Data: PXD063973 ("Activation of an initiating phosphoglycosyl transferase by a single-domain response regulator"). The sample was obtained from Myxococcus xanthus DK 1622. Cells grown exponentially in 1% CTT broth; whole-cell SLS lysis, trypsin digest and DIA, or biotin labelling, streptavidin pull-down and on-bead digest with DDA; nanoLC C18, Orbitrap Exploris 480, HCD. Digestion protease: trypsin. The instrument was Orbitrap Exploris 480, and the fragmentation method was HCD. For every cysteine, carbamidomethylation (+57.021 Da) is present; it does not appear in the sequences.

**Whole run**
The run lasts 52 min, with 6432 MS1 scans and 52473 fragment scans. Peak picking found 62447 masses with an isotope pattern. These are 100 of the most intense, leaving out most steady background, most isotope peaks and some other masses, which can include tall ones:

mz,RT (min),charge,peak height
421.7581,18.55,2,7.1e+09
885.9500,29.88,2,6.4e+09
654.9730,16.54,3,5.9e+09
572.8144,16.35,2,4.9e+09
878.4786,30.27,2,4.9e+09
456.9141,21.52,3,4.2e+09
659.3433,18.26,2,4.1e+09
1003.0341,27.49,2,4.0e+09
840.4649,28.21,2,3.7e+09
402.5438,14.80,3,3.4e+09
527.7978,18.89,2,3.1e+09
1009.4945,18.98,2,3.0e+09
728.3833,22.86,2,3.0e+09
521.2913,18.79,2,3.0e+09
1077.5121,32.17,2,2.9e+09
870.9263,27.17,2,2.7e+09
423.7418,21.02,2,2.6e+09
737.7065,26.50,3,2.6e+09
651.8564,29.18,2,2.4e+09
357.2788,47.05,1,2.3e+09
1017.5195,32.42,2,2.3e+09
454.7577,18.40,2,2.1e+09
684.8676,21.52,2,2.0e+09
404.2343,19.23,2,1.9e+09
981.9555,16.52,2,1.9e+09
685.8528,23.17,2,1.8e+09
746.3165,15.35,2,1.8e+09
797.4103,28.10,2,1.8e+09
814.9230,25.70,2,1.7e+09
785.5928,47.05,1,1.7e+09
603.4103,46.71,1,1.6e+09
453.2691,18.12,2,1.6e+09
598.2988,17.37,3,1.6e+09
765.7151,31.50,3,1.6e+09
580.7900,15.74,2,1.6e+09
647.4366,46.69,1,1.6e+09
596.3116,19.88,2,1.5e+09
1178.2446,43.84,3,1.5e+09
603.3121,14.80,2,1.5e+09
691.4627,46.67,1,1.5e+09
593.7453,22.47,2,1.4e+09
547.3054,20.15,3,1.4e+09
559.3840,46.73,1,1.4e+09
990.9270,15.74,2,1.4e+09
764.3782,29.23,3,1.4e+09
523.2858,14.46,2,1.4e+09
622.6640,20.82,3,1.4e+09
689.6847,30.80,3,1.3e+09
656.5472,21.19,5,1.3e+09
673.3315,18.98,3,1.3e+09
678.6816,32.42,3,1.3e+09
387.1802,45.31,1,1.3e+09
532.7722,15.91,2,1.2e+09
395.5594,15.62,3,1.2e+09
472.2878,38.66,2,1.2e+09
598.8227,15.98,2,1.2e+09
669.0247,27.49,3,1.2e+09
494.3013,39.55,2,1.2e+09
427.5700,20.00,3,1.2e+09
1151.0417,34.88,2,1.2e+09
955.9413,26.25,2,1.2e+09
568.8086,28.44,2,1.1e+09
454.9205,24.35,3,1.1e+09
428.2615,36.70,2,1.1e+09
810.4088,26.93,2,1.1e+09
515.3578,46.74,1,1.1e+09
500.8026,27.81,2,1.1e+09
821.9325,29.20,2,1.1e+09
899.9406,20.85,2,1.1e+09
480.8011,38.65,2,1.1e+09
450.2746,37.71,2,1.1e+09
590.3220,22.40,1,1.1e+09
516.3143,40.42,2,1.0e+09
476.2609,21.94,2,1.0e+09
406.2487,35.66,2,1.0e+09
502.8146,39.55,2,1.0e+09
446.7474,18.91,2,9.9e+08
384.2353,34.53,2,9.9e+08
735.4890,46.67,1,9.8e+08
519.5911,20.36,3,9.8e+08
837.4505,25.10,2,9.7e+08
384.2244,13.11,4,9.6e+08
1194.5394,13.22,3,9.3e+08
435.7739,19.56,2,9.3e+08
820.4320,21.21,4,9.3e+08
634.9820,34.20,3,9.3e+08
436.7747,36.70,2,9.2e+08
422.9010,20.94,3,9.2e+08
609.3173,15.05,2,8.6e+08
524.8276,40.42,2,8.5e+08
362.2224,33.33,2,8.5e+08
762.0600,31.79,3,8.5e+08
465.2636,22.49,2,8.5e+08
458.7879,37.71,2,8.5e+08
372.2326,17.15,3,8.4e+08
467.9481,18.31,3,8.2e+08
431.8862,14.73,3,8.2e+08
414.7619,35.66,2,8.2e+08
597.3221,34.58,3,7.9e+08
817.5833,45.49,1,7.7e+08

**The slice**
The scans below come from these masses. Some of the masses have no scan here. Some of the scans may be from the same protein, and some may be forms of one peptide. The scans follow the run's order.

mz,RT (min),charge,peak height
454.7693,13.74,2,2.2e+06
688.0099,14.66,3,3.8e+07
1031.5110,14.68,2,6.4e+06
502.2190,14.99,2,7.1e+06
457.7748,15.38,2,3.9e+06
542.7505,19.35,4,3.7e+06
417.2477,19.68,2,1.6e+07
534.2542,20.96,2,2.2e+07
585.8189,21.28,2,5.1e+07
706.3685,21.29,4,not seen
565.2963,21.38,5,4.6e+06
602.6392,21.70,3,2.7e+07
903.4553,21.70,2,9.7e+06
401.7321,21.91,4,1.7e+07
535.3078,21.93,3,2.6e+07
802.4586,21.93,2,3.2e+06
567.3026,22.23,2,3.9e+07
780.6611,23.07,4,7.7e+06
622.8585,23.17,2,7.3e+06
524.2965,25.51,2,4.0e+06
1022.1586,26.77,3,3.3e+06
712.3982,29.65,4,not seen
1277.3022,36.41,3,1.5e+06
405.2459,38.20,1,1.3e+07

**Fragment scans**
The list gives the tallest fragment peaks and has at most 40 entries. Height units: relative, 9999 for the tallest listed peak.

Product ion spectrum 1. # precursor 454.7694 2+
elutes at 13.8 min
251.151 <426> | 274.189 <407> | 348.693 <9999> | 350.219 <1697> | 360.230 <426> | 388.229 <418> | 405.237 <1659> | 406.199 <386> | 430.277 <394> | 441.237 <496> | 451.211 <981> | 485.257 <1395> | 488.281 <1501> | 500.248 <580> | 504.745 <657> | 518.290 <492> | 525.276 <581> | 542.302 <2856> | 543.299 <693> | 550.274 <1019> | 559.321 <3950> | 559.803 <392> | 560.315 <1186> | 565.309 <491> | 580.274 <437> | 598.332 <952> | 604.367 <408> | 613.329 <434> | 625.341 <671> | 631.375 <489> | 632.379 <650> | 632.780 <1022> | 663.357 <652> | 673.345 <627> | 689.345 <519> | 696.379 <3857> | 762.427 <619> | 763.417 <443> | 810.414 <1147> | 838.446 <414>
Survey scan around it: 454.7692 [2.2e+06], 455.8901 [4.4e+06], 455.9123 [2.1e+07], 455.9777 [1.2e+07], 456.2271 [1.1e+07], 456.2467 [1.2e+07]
Best hit: not identified

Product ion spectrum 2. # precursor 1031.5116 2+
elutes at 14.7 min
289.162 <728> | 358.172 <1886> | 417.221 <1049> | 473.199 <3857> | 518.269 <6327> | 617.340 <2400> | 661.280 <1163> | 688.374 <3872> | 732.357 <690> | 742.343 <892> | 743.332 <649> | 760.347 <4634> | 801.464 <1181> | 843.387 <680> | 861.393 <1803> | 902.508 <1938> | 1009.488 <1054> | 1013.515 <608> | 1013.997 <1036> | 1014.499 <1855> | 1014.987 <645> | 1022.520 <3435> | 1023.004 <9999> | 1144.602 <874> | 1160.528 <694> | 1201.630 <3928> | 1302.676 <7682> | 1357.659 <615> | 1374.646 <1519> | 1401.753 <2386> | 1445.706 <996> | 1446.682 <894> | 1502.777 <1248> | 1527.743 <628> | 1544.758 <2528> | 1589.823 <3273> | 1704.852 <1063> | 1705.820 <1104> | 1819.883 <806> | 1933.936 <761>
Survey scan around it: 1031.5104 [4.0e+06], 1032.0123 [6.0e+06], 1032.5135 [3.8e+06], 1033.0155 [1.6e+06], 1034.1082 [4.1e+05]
Best hit: KNDDSTVTGNQTLAVTQNR (0.99)
Source protein: Rhs element Vgr family protein (MXAN_4800, Q1D312)
Annotation: 289.162 = y(2) | 417.221 = y(3) | 518.269 = y(4) | 617.340 = y(5) | 688.374 = y(6) | 801.464 = y(7) | 902.508 = y(8) | 1144.602 = y(10) | 1201.630 = y(11) | 1302.676 = y(12) | 1401.753 = y(13) | 1589.823 = y(15) | 1704.852 = y(16) | 1819.883 = y(17) | 1933.936 = y(18) | 358.172 = b(3) | 473.199 = b(4) | 661.280 = b(6) | 760.347 = b(7) | 861.393 = b(8) | 1160.528 = b(11) | 1374.646 = b(13) | 1544.758 = b(15) | 742.343 = b(7)-H2O | 843.387 = b(8)-H2O | 1527.743 = b(15)-NH3 | 732.357 = a(7) | 1023.004 = prec-NH3^2+

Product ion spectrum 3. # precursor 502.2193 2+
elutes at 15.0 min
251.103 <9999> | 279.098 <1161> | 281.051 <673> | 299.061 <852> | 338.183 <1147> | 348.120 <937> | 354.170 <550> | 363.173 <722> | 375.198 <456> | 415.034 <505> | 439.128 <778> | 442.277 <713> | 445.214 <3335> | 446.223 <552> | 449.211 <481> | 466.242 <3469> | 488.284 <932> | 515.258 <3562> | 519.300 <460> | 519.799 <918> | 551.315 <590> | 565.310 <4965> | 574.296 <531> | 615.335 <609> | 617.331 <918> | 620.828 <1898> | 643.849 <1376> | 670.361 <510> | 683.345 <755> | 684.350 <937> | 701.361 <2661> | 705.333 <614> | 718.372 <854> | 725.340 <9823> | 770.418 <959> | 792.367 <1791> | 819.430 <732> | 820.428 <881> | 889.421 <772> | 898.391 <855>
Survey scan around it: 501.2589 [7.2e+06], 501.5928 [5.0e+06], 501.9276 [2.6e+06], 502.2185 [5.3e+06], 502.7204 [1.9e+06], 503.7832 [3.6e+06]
Best hit: DYCVQYR (0.99)
Source protein: Rhs element Vgr family protein (MXAN_4800, Q1D312)
Annotation: 338.183 = y(2) | 466.242 = y(3) | 565.310 = y(4) | 725.340 = y(5) | 363.173 = y(5)^2+ | 279.098 = b(2) | 439.128 = b(3) | 449.211 = y(3)-NH3 | 251.103 = a(2)
Probably mixed in: RGSVDPATTELEAR/3 at m/z 501.26, with 375.198 = y(3) | 488.284 = y(4) | 515.258 = b(5) | 683.345 = b(7) | 718.372 = y(6)

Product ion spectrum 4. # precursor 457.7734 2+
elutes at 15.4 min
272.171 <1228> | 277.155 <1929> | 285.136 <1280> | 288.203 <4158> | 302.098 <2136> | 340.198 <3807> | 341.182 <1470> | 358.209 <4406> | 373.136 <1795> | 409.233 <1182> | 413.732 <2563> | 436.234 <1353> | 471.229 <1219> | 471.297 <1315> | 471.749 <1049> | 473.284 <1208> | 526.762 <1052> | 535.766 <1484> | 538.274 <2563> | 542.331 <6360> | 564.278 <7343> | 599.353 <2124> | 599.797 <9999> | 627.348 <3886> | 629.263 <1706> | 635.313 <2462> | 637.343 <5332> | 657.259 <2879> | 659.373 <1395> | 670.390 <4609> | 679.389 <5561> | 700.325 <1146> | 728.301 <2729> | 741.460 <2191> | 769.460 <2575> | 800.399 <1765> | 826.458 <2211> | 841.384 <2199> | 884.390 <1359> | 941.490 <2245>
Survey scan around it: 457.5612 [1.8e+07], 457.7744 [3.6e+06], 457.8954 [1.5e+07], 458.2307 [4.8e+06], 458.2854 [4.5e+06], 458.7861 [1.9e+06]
Best hit: VRLEELR (0.85) / something unlisted (0.15)
Source protein: Rhs element Vgr family protein (MXAN_4800, Q1D312)
Annotation: 288.203 = y(2) | 659.373 = y(5) | 627.348 = b(5) | 599.353 = a(5)
Probably mixed in: TAAGEDFHAINPK/3 at m/z 457.56, with 358.209 = y(3) | 542.331 = y(5) | 679.389 = y(6) | 826.458 = y(7) | 941.490 = y(8)

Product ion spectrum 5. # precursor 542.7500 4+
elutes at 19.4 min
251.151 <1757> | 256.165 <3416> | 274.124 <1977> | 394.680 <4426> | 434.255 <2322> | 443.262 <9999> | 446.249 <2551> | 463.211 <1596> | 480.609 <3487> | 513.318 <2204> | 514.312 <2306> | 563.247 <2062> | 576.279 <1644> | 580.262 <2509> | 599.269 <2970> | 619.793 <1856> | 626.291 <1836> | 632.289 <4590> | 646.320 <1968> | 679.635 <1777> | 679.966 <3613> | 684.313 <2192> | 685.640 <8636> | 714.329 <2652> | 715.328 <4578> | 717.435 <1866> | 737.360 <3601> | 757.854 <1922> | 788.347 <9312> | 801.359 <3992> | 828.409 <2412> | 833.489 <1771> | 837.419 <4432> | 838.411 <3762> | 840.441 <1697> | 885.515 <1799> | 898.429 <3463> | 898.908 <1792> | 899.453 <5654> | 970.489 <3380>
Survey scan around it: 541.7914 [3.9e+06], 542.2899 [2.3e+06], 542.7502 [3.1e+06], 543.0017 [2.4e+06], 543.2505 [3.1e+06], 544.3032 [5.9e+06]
Best hit: ICVGHSFELAEHPDESANR (0.99)
Source protein: Rhs element Vgr family protein (MXAN_4800, Q1D312)
Annotation: 576.279 = y(5) | 788.347 = y(7) | 394.680 = y(7)^2+ | 463.211 = y(8)^2+ | 563.247 = y(10)^2+ | 619.793 = y(11)^2+ | 684.313 = y(12)^2+ | 757.854 = y(13)^2+ | 580.262 = y(15)^3+ | 599.269 = y(16)^3+ | 632.289 = y(17)^3+ | 685.640 = y(18)^3+ | 274.124 = b(2) | 801.359 = b(7)

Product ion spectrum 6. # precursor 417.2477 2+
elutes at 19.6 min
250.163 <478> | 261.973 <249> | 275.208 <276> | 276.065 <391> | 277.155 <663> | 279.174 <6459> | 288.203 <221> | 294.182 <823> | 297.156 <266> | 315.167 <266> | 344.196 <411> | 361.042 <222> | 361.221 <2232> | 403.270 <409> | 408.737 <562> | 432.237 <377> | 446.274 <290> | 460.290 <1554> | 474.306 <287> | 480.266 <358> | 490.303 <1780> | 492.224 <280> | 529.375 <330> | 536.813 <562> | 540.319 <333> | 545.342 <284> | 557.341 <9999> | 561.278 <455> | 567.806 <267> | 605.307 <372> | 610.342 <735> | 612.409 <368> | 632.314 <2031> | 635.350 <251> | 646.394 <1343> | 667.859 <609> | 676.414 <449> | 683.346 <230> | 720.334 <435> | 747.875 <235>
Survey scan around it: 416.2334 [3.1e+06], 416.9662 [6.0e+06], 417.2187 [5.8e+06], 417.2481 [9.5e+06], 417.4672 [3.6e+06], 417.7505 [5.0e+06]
Best hit: YLPVSVR (0.95)
Source protein: Rhs element Vgr family protein (MXAN_4800, Q1D312)
Annotation: 361.221 = y(3) | 460.290 = y(4) | 557.341 = y(5) | 279.174 = y(5)^2+ | 277.155 = b(2) | 344.196 = y(3)-NH3 | 540.319 = y(5)-NH3 | 408.737 = prec-NH3^2+

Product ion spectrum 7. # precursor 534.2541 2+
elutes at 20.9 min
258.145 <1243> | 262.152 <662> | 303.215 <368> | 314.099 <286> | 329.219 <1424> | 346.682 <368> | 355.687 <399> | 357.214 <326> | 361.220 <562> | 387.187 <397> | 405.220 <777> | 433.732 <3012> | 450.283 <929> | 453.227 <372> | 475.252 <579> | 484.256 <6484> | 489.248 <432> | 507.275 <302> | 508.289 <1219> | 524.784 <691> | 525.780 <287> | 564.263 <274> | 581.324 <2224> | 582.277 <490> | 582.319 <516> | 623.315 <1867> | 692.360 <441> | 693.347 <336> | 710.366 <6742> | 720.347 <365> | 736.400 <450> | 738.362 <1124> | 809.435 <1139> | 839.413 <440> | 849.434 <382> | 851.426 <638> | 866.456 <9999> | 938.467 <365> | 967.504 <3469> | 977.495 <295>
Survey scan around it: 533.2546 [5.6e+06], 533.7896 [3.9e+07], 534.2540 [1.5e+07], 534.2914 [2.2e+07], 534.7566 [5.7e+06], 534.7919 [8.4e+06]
Best hit: ESDLDFVSR (0.90)
Source protein: Rhs element Vgr family protein (MXAN_4800, Q1D312)
Annotation: 262.152 = y(2) | 361.220 = y(3) | 508.289 = y(4) | 623.315 = y(5) | 736.400 = y(6) | 851.426 = y(7) | 938.467 = y(8) | 314.099 = b(3)-H2O

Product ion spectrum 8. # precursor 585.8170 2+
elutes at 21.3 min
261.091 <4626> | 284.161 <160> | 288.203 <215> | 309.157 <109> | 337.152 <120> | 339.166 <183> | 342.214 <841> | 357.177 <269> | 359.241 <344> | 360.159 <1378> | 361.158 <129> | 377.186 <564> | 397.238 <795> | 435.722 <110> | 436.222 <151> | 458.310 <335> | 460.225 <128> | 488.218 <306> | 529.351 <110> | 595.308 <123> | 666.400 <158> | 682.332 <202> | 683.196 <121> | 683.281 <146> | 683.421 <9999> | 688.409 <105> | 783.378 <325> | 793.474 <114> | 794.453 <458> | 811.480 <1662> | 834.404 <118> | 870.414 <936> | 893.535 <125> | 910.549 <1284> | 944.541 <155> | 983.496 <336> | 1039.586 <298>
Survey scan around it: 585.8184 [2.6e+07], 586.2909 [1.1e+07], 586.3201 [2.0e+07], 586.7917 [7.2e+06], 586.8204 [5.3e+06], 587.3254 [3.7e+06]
Best hit: MEVQPGAVALR (0.99)
Source protein: Rhs element Vgr family protein (MXAN_4800, Q1D312)
Annotation: 288.203 = y(2) | 359.241 = y(3) | 458.310 = y(4) | 529.351 = y(5) | 683.421 = y(7) | 342.214 = y(7)^2+ | 811.480 = y(8) | 910.549 = y(9) | 1039.586 = y(10) | 261.091 = b(2) | 360.159 = b(3) | 488.218 = b(4) | 666.400 = y(7)-NH3 | 794.453 = y(8)-NH3 | 460.225 = a(4) | 339.166 = int. EVQ-H2O | 357.177 = int. EVQ
Probably mixed in: TSLSTSYAWR/2 at m/z 586.29, with 682.332 = y(5) | 783.378 = y(6) | 870.414 = y(7) | 983.496 = y(8)

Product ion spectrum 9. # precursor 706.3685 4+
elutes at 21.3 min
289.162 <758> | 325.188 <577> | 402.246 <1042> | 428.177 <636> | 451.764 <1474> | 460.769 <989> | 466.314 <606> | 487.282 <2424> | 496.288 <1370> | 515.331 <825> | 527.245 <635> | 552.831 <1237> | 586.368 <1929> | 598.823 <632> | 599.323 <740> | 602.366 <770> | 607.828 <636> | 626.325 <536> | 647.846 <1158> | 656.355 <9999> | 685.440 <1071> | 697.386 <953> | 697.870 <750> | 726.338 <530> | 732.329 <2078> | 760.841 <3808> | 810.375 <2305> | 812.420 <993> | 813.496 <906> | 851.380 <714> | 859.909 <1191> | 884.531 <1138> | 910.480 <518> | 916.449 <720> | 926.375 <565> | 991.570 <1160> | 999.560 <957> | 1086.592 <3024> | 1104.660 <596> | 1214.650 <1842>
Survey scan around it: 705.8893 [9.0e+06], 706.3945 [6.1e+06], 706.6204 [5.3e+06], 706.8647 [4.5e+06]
Best hit: RPVIPGAQTAIVVGPSGEEIHTDEHGR (0.90)
Source protein: Rhs element Vgr family protein (MXAN_4800, Q1D312)
Annotation: 851.380 = y(7) | 732.329 = y(13)^2+ | 760.841 = y(14)^2+ | 810.375 = y(15)^2+ | 859.909 = y(16)^2+ | 916.449 = y(17)^2+ | 466.314 = b(4) | 460.769 = b(9)^2+ | 991.570 = b(10) | 496.288 = b(10)^2+ | 1104.660 = b(11) | 552.831 = b(11)^2+ | 602.366 = b(12)^2+ | 451.764 = b(9)-H2O^2+ | 487.282 = b(10)-H2O^2+

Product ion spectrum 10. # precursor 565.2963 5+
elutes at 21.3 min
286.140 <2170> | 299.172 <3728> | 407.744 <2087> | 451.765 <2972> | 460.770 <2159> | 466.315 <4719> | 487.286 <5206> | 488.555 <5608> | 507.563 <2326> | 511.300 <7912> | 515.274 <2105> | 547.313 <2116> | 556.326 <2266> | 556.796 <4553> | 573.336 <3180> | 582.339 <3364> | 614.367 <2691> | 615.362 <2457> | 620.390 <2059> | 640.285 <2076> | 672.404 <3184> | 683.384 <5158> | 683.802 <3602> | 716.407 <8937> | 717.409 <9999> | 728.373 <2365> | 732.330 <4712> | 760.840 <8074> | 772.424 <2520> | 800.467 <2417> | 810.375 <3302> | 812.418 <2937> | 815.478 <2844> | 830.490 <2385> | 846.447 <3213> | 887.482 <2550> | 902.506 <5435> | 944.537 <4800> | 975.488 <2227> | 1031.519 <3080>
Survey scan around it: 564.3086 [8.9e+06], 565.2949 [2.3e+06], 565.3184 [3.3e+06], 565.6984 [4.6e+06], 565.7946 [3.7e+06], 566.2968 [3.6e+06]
Same neutral mass as scan 9, in a different charge state and at about the same time. Shared peaks include that scan's b(4), b(9)^2+, y(13)^2+, y(14)^2+ and y(15)^2+.
Best hit: RPVIPGAQTAIVVGPSGEEIHTDEHGR (0.90)
Source protein: Rhs element Vgr family protein (MXAN_4800, Q1D312)
Annotation: 640.285 = y(11)^2+ | 683.802 = y(12)^2+ | 732.330 = y(13)^2+ | 488.555 = y(13)^3+ | 760.840 = y(14)^2+ | 507.563 = y(14)^3+ | 810.375 = y(15)^2+ | 466.315 = b(4) | 620.390 = b(6) | 460.770 = b(9)^2+ | 451.765 = b(9)-H2O^2+ | 487.286 = b(10)-H2O^2+

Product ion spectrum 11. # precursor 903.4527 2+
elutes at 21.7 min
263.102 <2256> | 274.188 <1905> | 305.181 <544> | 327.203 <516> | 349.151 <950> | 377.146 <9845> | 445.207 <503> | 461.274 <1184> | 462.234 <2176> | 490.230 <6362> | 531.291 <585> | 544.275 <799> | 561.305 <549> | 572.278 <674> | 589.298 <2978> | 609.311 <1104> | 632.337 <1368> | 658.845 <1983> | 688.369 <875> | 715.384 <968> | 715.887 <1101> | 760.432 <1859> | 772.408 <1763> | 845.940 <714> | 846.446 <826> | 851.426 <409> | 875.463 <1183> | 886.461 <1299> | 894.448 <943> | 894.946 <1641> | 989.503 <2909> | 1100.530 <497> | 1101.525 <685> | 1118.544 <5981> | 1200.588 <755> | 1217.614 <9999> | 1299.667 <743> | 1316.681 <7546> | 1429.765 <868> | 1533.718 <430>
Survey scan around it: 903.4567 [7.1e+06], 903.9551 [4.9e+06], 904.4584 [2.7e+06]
Best hit: DFNIVVENDKTQEVR (0.99)
Source protein: Rhs element Vgr family protein (MXAN_4800, Q1D312)
Annotation: 274.188 = y(2) | 531.291 = y(4) | 632.337 = y(5) | 760.432 = y(6) | 875.463 = y(7) | 989.503 = y(8) | 1118.544 = y(9) | 1217.614 = y(10) | 609.311 = y(10)^2+ | 1316.681 = y(11) | 658.845 = y(11)^2+ | 1429.765 = y(12) | 715.384 = y(12)^2+ | 772.408 = y(13)^2+ | 845.940 = y(14)^2+ | 263.102 = b(2) | 377.146 = b(3) | 490.230 = b(4) | 589.298 = b(5) | 688.369 = b(6) | 1100.530 = y(9)-H2O | 1101.525 = y(9)-NH3 | 1200.588 = y(10)-NH3 | 349.151 = a(3) | 462.234 = a(4) | 561.305 = a(5) | 894.448 = prec-H2O^2+ | 894.946 = prec-NH3^2+ | 327.203 = int. NIV | 715.887 = y(12)^2+ isotope | 846.446 = y(14)^2+ isotope

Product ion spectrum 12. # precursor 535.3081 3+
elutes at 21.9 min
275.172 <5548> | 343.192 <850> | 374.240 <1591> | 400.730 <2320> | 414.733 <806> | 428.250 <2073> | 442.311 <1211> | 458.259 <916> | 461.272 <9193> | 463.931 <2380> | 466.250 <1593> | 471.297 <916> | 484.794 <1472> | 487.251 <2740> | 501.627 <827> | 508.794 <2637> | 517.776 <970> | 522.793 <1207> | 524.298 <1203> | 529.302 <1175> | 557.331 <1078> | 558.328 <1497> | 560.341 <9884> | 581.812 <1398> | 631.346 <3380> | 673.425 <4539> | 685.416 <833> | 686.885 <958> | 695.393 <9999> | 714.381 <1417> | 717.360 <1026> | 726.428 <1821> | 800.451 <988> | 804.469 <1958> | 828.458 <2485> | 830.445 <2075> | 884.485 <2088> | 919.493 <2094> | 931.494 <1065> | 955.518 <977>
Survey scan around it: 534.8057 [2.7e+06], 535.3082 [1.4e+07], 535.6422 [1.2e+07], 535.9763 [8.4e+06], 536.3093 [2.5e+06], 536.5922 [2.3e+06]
Best hit: TLKVDKDMLVSVAGK (0.99)
Source protein: Rhs element Vgr family protein (MXAN_4800, Q1D312)
Annotation: 275.172 = y(3) | 374.240 = y(4) | 461.272 = y(5) | 560.341 = y(6) | 673.425 = y(7) | 804.469 = y(8) | 919.493 = y(9) | 524.298 = y(10)^2+ | 581.812 = y(11)^2+ | 631.346 = y(12)^2+ | 695.393 = y(13)^2+ | 463.931 = y(13)^3+ | 501.627 = y(14)^3+ | 557.331 = b(5) | 800.451 = b(7) | 400.730 = b(7)^2+ | 931.494 = b(8) | 466.250 = b(8)^2+ | 522.793 = b(9)^2+ | 686.885 = y(13)-NH3^2+ | 529.302 = prec-H2O^3+ | 471.297 = int. KVDK

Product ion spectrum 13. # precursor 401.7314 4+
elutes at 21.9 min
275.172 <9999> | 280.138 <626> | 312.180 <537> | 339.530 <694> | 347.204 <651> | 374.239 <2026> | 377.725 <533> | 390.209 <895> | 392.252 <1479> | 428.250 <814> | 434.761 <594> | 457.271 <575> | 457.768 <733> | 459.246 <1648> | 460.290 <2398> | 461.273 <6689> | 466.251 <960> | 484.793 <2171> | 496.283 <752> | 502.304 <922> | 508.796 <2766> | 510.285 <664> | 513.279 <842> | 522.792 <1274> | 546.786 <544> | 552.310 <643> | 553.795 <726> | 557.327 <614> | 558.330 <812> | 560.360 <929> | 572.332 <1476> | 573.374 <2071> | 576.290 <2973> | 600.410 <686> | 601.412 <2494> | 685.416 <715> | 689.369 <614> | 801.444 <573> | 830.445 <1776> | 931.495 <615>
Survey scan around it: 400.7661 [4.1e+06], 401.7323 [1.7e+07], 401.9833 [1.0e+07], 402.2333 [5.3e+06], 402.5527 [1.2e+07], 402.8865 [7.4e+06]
Same neutral mass as scan 12, in a different charge state and at about the same time. Shared peaks include scan 12's b(5), b(8), b(8)^2+, b(9)^2+, y(3), y(4) and y(5).
Best hit: TLKVDKDMLVSVAGK (0.99)
Source protein: Rhs element Vgr family protein (MXAN_4800, Q1D312)
Annotation: 275.172 = y(3) | 374.239 = y(4) | 461.273 = y(5) | 557.327 = b(5) | 931.495 = b(8) | 466.251 = b(8)^2+ | 522.792 = b(9)^2+ | 572.332 = b(10)^2+

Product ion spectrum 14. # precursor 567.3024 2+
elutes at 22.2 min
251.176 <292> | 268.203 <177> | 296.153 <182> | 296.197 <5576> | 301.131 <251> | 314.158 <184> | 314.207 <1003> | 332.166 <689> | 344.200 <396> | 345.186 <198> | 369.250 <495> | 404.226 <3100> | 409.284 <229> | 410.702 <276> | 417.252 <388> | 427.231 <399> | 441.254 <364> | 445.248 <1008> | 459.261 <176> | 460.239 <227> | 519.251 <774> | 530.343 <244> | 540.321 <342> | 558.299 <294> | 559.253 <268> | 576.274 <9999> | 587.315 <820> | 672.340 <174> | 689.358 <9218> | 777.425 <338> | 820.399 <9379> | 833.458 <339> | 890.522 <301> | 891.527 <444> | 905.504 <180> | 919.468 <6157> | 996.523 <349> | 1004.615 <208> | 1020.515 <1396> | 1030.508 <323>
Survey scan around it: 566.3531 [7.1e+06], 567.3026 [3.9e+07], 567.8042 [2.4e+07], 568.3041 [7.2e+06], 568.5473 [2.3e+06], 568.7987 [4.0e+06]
Best hit: LTVMLGDGTAR (0.99)
Source protein: Rhs element Vgr family protein (MXAN_4800, Q1D312)
Annotation: 404.226 = y(4) | 519.251 = y(5) | 576.274 = y(6) | 689.358 = y(7) | 345.186 = y(7)^2+ | 820.399 = y(8) | 410.702 = y(8)^2+ | 919.468 = y(9) | 460.239 = y(9)^2+ | 1020.515 = y(10) | 314.207 = b(3) | 445.248 = b(4) | 559.253 = y(6)-NH3 | 296.197 = b(3)-H2O | 540.321 = b(5)-H2O | 417.252 = a(4) | 558.299 = prec-H2O^2+ | 332.166 = int. TVM | 344.200 = int. VML

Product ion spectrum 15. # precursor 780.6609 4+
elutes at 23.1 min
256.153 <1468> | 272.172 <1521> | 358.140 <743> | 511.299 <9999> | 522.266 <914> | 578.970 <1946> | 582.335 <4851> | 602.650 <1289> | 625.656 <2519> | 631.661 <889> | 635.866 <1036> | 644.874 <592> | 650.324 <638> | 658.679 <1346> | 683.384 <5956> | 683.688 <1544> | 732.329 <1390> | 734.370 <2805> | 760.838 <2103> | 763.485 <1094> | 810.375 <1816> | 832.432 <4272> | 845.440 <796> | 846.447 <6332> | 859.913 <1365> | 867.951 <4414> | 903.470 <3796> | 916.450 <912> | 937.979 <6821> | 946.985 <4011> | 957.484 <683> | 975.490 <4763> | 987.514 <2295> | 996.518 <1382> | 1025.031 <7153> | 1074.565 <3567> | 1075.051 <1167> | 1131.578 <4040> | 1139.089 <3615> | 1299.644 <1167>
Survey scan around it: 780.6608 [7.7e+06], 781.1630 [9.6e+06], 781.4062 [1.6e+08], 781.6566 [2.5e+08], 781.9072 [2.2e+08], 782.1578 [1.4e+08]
Compared with scan 10, this peptide measures about 297.17 Da heavier. The peaks in common include that scan's y(13)^2+, y(14)^2+ and y(15)^2+. Moved by the same mass: that scan's b(4) to 763.485 (b(7) here).
Best hit: VTPRPVIPGAQTAIVVGPSGEEIHTDEHGR (0.60) / something unlisted (0.40)
Source protein: Rhs element Vgr family protein (MXAN_4800, Q1D312), if the peptide is right
Annotation: 732.329 = y(13)^2+ | 760.838 = y(14)^2+ | 810.375 = y(15)^2+ | 859.913 = y(16)^2+ | 916.450 = y(17)^2+ | 763.485 = b(7) | 644.874 = b(13)^2+ | 635.866 = b(13)-H2O^2+
Probably mixed in: GQGPETTIVHHAAPAPVAASVGVEYTAPAAPR/4 at m/z 781.40, with 272.172 = y(2) | 511.299 = y(5) | 582.335 = y(6) | 683.384 = y(7) | 846.447 = y(8) | 975.490 = y(9) | 1074.565 = y(10) | 1131.578 = y(11) | 1299.644 = b(13)

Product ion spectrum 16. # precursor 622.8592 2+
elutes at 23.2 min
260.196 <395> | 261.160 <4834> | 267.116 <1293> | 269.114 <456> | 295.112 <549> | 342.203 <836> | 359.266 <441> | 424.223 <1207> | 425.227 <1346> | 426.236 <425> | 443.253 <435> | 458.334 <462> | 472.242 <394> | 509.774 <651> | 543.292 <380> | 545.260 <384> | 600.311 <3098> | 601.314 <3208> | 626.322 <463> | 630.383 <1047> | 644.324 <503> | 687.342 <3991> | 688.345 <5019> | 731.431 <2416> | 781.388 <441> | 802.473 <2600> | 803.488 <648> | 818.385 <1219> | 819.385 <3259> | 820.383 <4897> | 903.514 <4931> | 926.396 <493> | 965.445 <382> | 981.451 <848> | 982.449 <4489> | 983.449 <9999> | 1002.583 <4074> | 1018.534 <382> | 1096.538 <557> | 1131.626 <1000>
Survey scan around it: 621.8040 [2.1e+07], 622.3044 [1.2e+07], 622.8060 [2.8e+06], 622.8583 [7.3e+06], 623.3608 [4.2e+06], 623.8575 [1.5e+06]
Best hit: IEVTATGDVVIK (0.99)
Source protein: Rhs element Vgr family protein (MXAN_4800, Q1D312)
Annotation: 260.196 = y(2) | 359.266 = y(3) | 458.334 = y(4) | 630.383 = y(6) | 731.431 = y(7) | 802.473 = y(8) | 903.514 = y(9) | 1002.583 = y(10) | 1131.626 = y(11) | 342.203 = b(3) | 443.253 = b(4)
Probably mixed in: FLYMSPEQAR/2 at m/z 621.30, with 261.160 = b(2) | 424.223 = b(3) | 600.311 = y(5) | 687.342 = y(6) | 818.385 = y(7) | 981.451 = y(8)

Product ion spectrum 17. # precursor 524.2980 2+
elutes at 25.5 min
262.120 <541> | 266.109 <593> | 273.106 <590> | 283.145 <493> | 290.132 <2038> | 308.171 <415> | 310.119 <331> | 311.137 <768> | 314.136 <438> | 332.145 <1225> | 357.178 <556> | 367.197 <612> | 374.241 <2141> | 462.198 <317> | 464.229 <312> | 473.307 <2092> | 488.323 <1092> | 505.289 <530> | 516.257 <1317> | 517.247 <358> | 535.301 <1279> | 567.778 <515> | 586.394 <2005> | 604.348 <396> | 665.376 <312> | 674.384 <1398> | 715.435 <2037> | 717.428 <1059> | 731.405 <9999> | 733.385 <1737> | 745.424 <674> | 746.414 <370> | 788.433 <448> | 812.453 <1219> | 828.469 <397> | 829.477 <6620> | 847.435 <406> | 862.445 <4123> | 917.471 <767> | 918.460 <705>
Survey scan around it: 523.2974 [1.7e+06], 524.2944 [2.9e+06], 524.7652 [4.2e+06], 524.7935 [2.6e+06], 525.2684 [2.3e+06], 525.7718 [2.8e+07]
Best hit: AFNELVGGLK (0.99)
Source protein: Rhs element Vgr family protein (MXAN_4800, Q1D312)
Annotation: 374.241 = y(4) | 473.307 = y(5) | 586.394 = y(6) | 715.435 = y(7) | 829.477 = y(8) | 462.198 = b(4) | 812.453 = y(8)-NH3 | 357.178 = int. NEL

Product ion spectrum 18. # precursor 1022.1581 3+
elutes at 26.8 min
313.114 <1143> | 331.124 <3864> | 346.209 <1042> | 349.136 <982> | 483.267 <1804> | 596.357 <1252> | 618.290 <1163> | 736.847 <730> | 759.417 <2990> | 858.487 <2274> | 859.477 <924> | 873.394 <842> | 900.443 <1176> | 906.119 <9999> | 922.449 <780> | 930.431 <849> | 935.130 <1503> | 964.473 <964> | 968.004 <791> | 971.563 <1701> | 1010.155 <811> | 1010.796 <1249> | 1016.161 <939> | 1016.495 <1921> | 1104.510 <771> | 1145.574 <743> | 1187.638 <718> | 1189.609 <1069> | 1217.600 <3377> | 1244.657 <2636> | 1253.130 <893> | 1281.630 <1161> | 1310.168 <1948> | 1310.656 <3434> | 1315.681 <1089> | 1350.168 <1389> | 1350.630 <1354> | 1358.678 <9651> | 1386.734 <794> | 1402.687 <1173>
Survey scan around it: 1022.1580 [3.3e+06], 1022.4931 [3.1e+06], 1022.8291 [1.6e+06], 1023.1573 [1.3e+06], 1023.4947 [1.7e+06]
Best hit: SSSSPGGAGSNELRFEDAAGSELVYLHAQK (0.99)
Source protein: Rhs element Vgr family protein (MXAN_4800, Q1D312)
Annotation: 346.209 = y(3) | 483.267 = y(4) | 596.357 = y(5) | 759.417 = y(6) | 858.487 = y(7) | 971.563 = y(8) | 1187.638 = y(10) | 1244.657 = y(11) | 1315.681 = y(12) | 1386.734 = y(13) | 1145.574 = y(20)^2+ | 1217.600 = y(22)^2+ | 1253.130 = y(23)^2+ | 1281.630 = y(24)^2+ | 1310.168 = y(25)^2+ | 1358.678 = y(26)^2+ | 935.130 = y(27)^3+ | 349.136 = b(4) | 1350.168 = y(26)-NH3^2+ | 331.124 = b(4)-H2O | 1016.161 = prec-H2O^3+ | 1016.495 = prec-NH3^3+

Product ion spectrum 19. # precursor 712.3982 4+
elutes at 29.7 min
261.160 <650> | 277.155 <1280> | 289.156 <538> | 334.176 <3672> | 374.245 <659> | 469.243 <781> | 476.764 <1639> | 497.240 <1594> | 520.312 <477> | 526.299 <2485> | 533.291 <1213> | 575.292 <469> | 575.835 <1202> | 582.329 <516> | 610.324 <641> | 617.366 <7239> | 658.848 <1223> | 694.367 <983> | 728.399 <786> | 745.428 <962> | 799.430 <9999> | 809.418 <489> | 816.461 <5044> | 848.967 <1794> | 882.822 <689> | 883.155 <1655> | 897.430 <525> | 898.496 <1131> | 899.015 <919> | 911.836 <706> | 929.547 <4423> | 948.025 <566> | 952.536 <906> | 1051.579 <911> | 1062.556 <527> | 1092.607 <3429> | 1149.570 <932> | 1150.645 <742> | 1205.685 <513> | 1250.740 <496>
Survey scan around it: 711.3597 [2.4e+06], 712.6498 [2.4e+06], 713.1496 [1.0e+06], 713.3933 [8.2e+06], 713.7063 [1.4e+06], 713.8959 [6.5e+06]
Best hit: LSAERPGLQVVVPLAPTIDREEITSR (0.90)
Source protein: Lipid-A-disaccharide synthase (lpxB, Q1D393)
Annotation: 610.324 = y(10)^2+ | 658.848 = y(11)^2+ | 694.367 = y(12)^2+ | 799.430 = y(14)^2+ | 533.291 = y(14)^3+ | 848.967 = y(15)^2+ | 898.496 = y(16)^2+ | 948.025 = y(17)^2+ | 882.822 = y(24)^3+ | 911.836 = y(25)^3+ | 952.536 = b(9) | 476.764 = b(9)^2+ | 1051.579 = b(10) | 526.299 = b(10)^2+ | 1150.645 = b(11) | 575.835 = b(11)^2+ | 883.155 = y(24)^3+ isotope
Probably mixed in: GYLYIAQPPLYK/2 at m/z 713.39, with 334.176 = b(3) | 497.240 = b(4) | 520.312 = y(4) | 617.366 = y(5) | 745.428 = y(6) | 809.418 = b(7) | 816.461 = y(7) | 929.547 = y(8) | 1092.607 = y(9)

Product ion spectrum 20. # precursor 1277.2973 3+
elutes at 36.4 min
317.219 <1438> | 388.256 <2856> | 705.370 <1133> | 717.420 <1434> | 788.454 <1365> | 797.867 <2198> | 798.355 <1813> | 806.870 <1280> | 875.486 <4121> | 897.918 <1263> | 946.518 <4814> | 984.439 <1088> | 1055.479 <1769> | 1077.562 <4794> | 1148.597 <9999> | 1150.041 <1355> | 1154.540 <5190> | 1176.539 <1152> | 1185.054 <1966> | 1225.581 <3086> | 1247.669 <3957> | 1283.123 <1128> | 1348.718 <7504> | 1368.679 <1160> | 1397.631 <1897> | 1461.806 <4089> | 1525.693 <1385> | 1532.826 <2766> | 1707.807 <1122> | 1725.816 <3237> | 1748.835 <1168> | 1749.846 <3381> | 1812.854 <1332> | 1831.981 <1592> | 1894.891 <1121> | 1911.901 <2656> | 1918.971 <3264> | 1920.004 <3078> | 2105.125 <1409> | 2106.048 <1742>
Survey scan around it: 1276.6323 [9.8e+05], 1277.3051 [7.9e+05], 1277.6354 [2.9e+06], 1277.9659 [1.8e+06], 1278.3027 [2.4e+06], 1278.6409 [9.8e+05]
Best hit: STTVGGNHTEAVAGDQSISVSGNQALTVAMASAETVALGK (0.99)
Source protein: Rhs element Vgr family protein (MXAN_4800, Q1D312)
Annotation: 317.219 = y(3) | 388.256 = y(4) | 717.420 = y(7) | 788.454 = y(8) | 875.486 = y(9) | 946.518 = y(10) | 1077.562 = y(11) | 1148.597 = y(12) | 1247.669 = y(13) | 1348.718 = y(14) | 1461.806 = y(15) | 1532.826 = y(16) | 1831.981 = y(19) | 1918.971 = y(20) | 2105.125 = y(22) | 984.439 = b(10) | 1055.479 = b(11) | 1154.540 = b(12) | 1225.581 = b(13) | 1397.631 = b(15) | 1525.693 = b(16) | 806.870 = b(17)^2+ | 1725.816 = b(18) | 1812.854 = b(19) | 1911.901 = b(20) | 1185.054 = b(25)^2+ | 797.867 = b(17)-H2O^2+ | 798.355 = b(17)-NH3^2+ | 1707.807 = b(18)-H2O | 897.918 = b(19)-H2O^2+ | 1894.891 = b(20)-NH3 | 1176.539 = b(25)-NH3^2+ | 1283.123 = b(27)-H2O^2+ | 1368.679 = b(29)-NH3^2+ | 1748.835 = b(37)-NH3^2+

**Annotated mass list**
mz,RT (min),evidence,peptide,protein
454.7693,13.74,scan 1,not assigned,-
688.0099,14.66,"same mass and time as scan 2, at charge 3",KNDDSTVTGNQTLAVTQNR,Rhs element Vgr family protein (Q1D312)
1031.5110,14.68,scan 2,KNDDSTVTGNQTLAVTQNR,Rhs element Vgr family protein (Q1D312)
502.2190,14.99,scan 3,DYCVQYR,Rhs element Vgr family protein (Q1D312)
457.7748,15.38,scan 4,VRLEELR,Rhs element Vgr family protein (Q1D312)
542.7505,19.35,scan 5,ICVGHSFELAEHPDESANR,Rhs element Vgr family protein (Q1D312)
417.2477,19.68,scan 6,YLPVSVR,Rhs element Vgr family protein (Q1D312)
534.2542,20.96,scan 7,ESDLDFVSR,Rhs element Vgr family protein (Q1D312)
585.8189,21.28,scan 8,MEVQPGAVALR,Rhs element Vgr family protein (Q1D312)
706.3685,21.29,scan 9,RPVIPGAQTAIVVGPSGEEIHTDEHGR,Rhs element Vgr family protein (Q1D312)
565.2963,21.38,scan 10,RPVIPGAQTAIVVGPSGEEIHTDEHGR,Rhs element Vgr family protein (Q1D312)
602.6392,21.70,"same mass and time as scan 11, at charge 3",DFNIVVENDKTQEVR,Rhs element Vgr family protein (Q1D312)
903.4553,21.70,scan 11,DFNIVVENDKTQEVR,Rhs element Vgr family protein (Q1D312)
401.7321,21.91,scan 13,TLKVDKDMLVSVAGK,Rhs element Vgr family protein (Q1D312)
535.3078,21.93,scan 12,TLKVDKDMLVSVAGK,Rhs element Vgr family protein (Q1D312)
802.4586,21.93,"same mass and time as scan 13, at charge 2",TLKVDKDMLVSVAGK,Rhs element Vgr family protein (Q1D312)
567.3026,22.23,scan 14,LTVMLGDGTAR,Rhs element Vgr family protein (Q1D312)
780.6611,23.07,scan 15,VTPRPVIPGAQTAIVVGPSGEEIHTDEHGR (uncertain),"Rhs element Vgr family protein (Q1D312), if the peptide is right"
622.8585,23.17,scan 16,IEVTATGDVVIK,Rhs element Vgr family protein (Q1D312)
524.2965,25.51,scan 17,AFNELVGGLK,Rhs element Vgr family protein (Q1D312)
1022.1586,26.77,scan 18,SSSSPGGAGSNELRFEDAAGSELVYLHAQK,Rhs element Vgr family protein (Q1D312)
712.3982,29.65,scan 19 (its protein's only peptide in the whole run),LSAERPGLQVVVPLAPTIDREEITSR,lpxB (rests on one peptide)
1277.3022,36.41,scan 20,STTVGGNHTEAVAGDQSISVSGNQALTVAMASAETVALGK,Rhs element Vgr family protein (Q1D312)
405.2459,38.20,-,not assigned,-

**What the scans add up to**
- Scans 2, 3, 4, 5, 6, 7, 8, 9, 10, 11, 12, 13, 14, 16, 17, 18 and 20: 15 peptides of Rhs element Vgr family protein (MXAN_4800, Q1D312). These scans cover residues 67-77, 152-167, 227-237, 282-288, 303-321, 323-329, 372-398, 482-526, 551-609, 624-633, 674-688 and 736-747 of its 754 residues. Scan 15 may belong here too.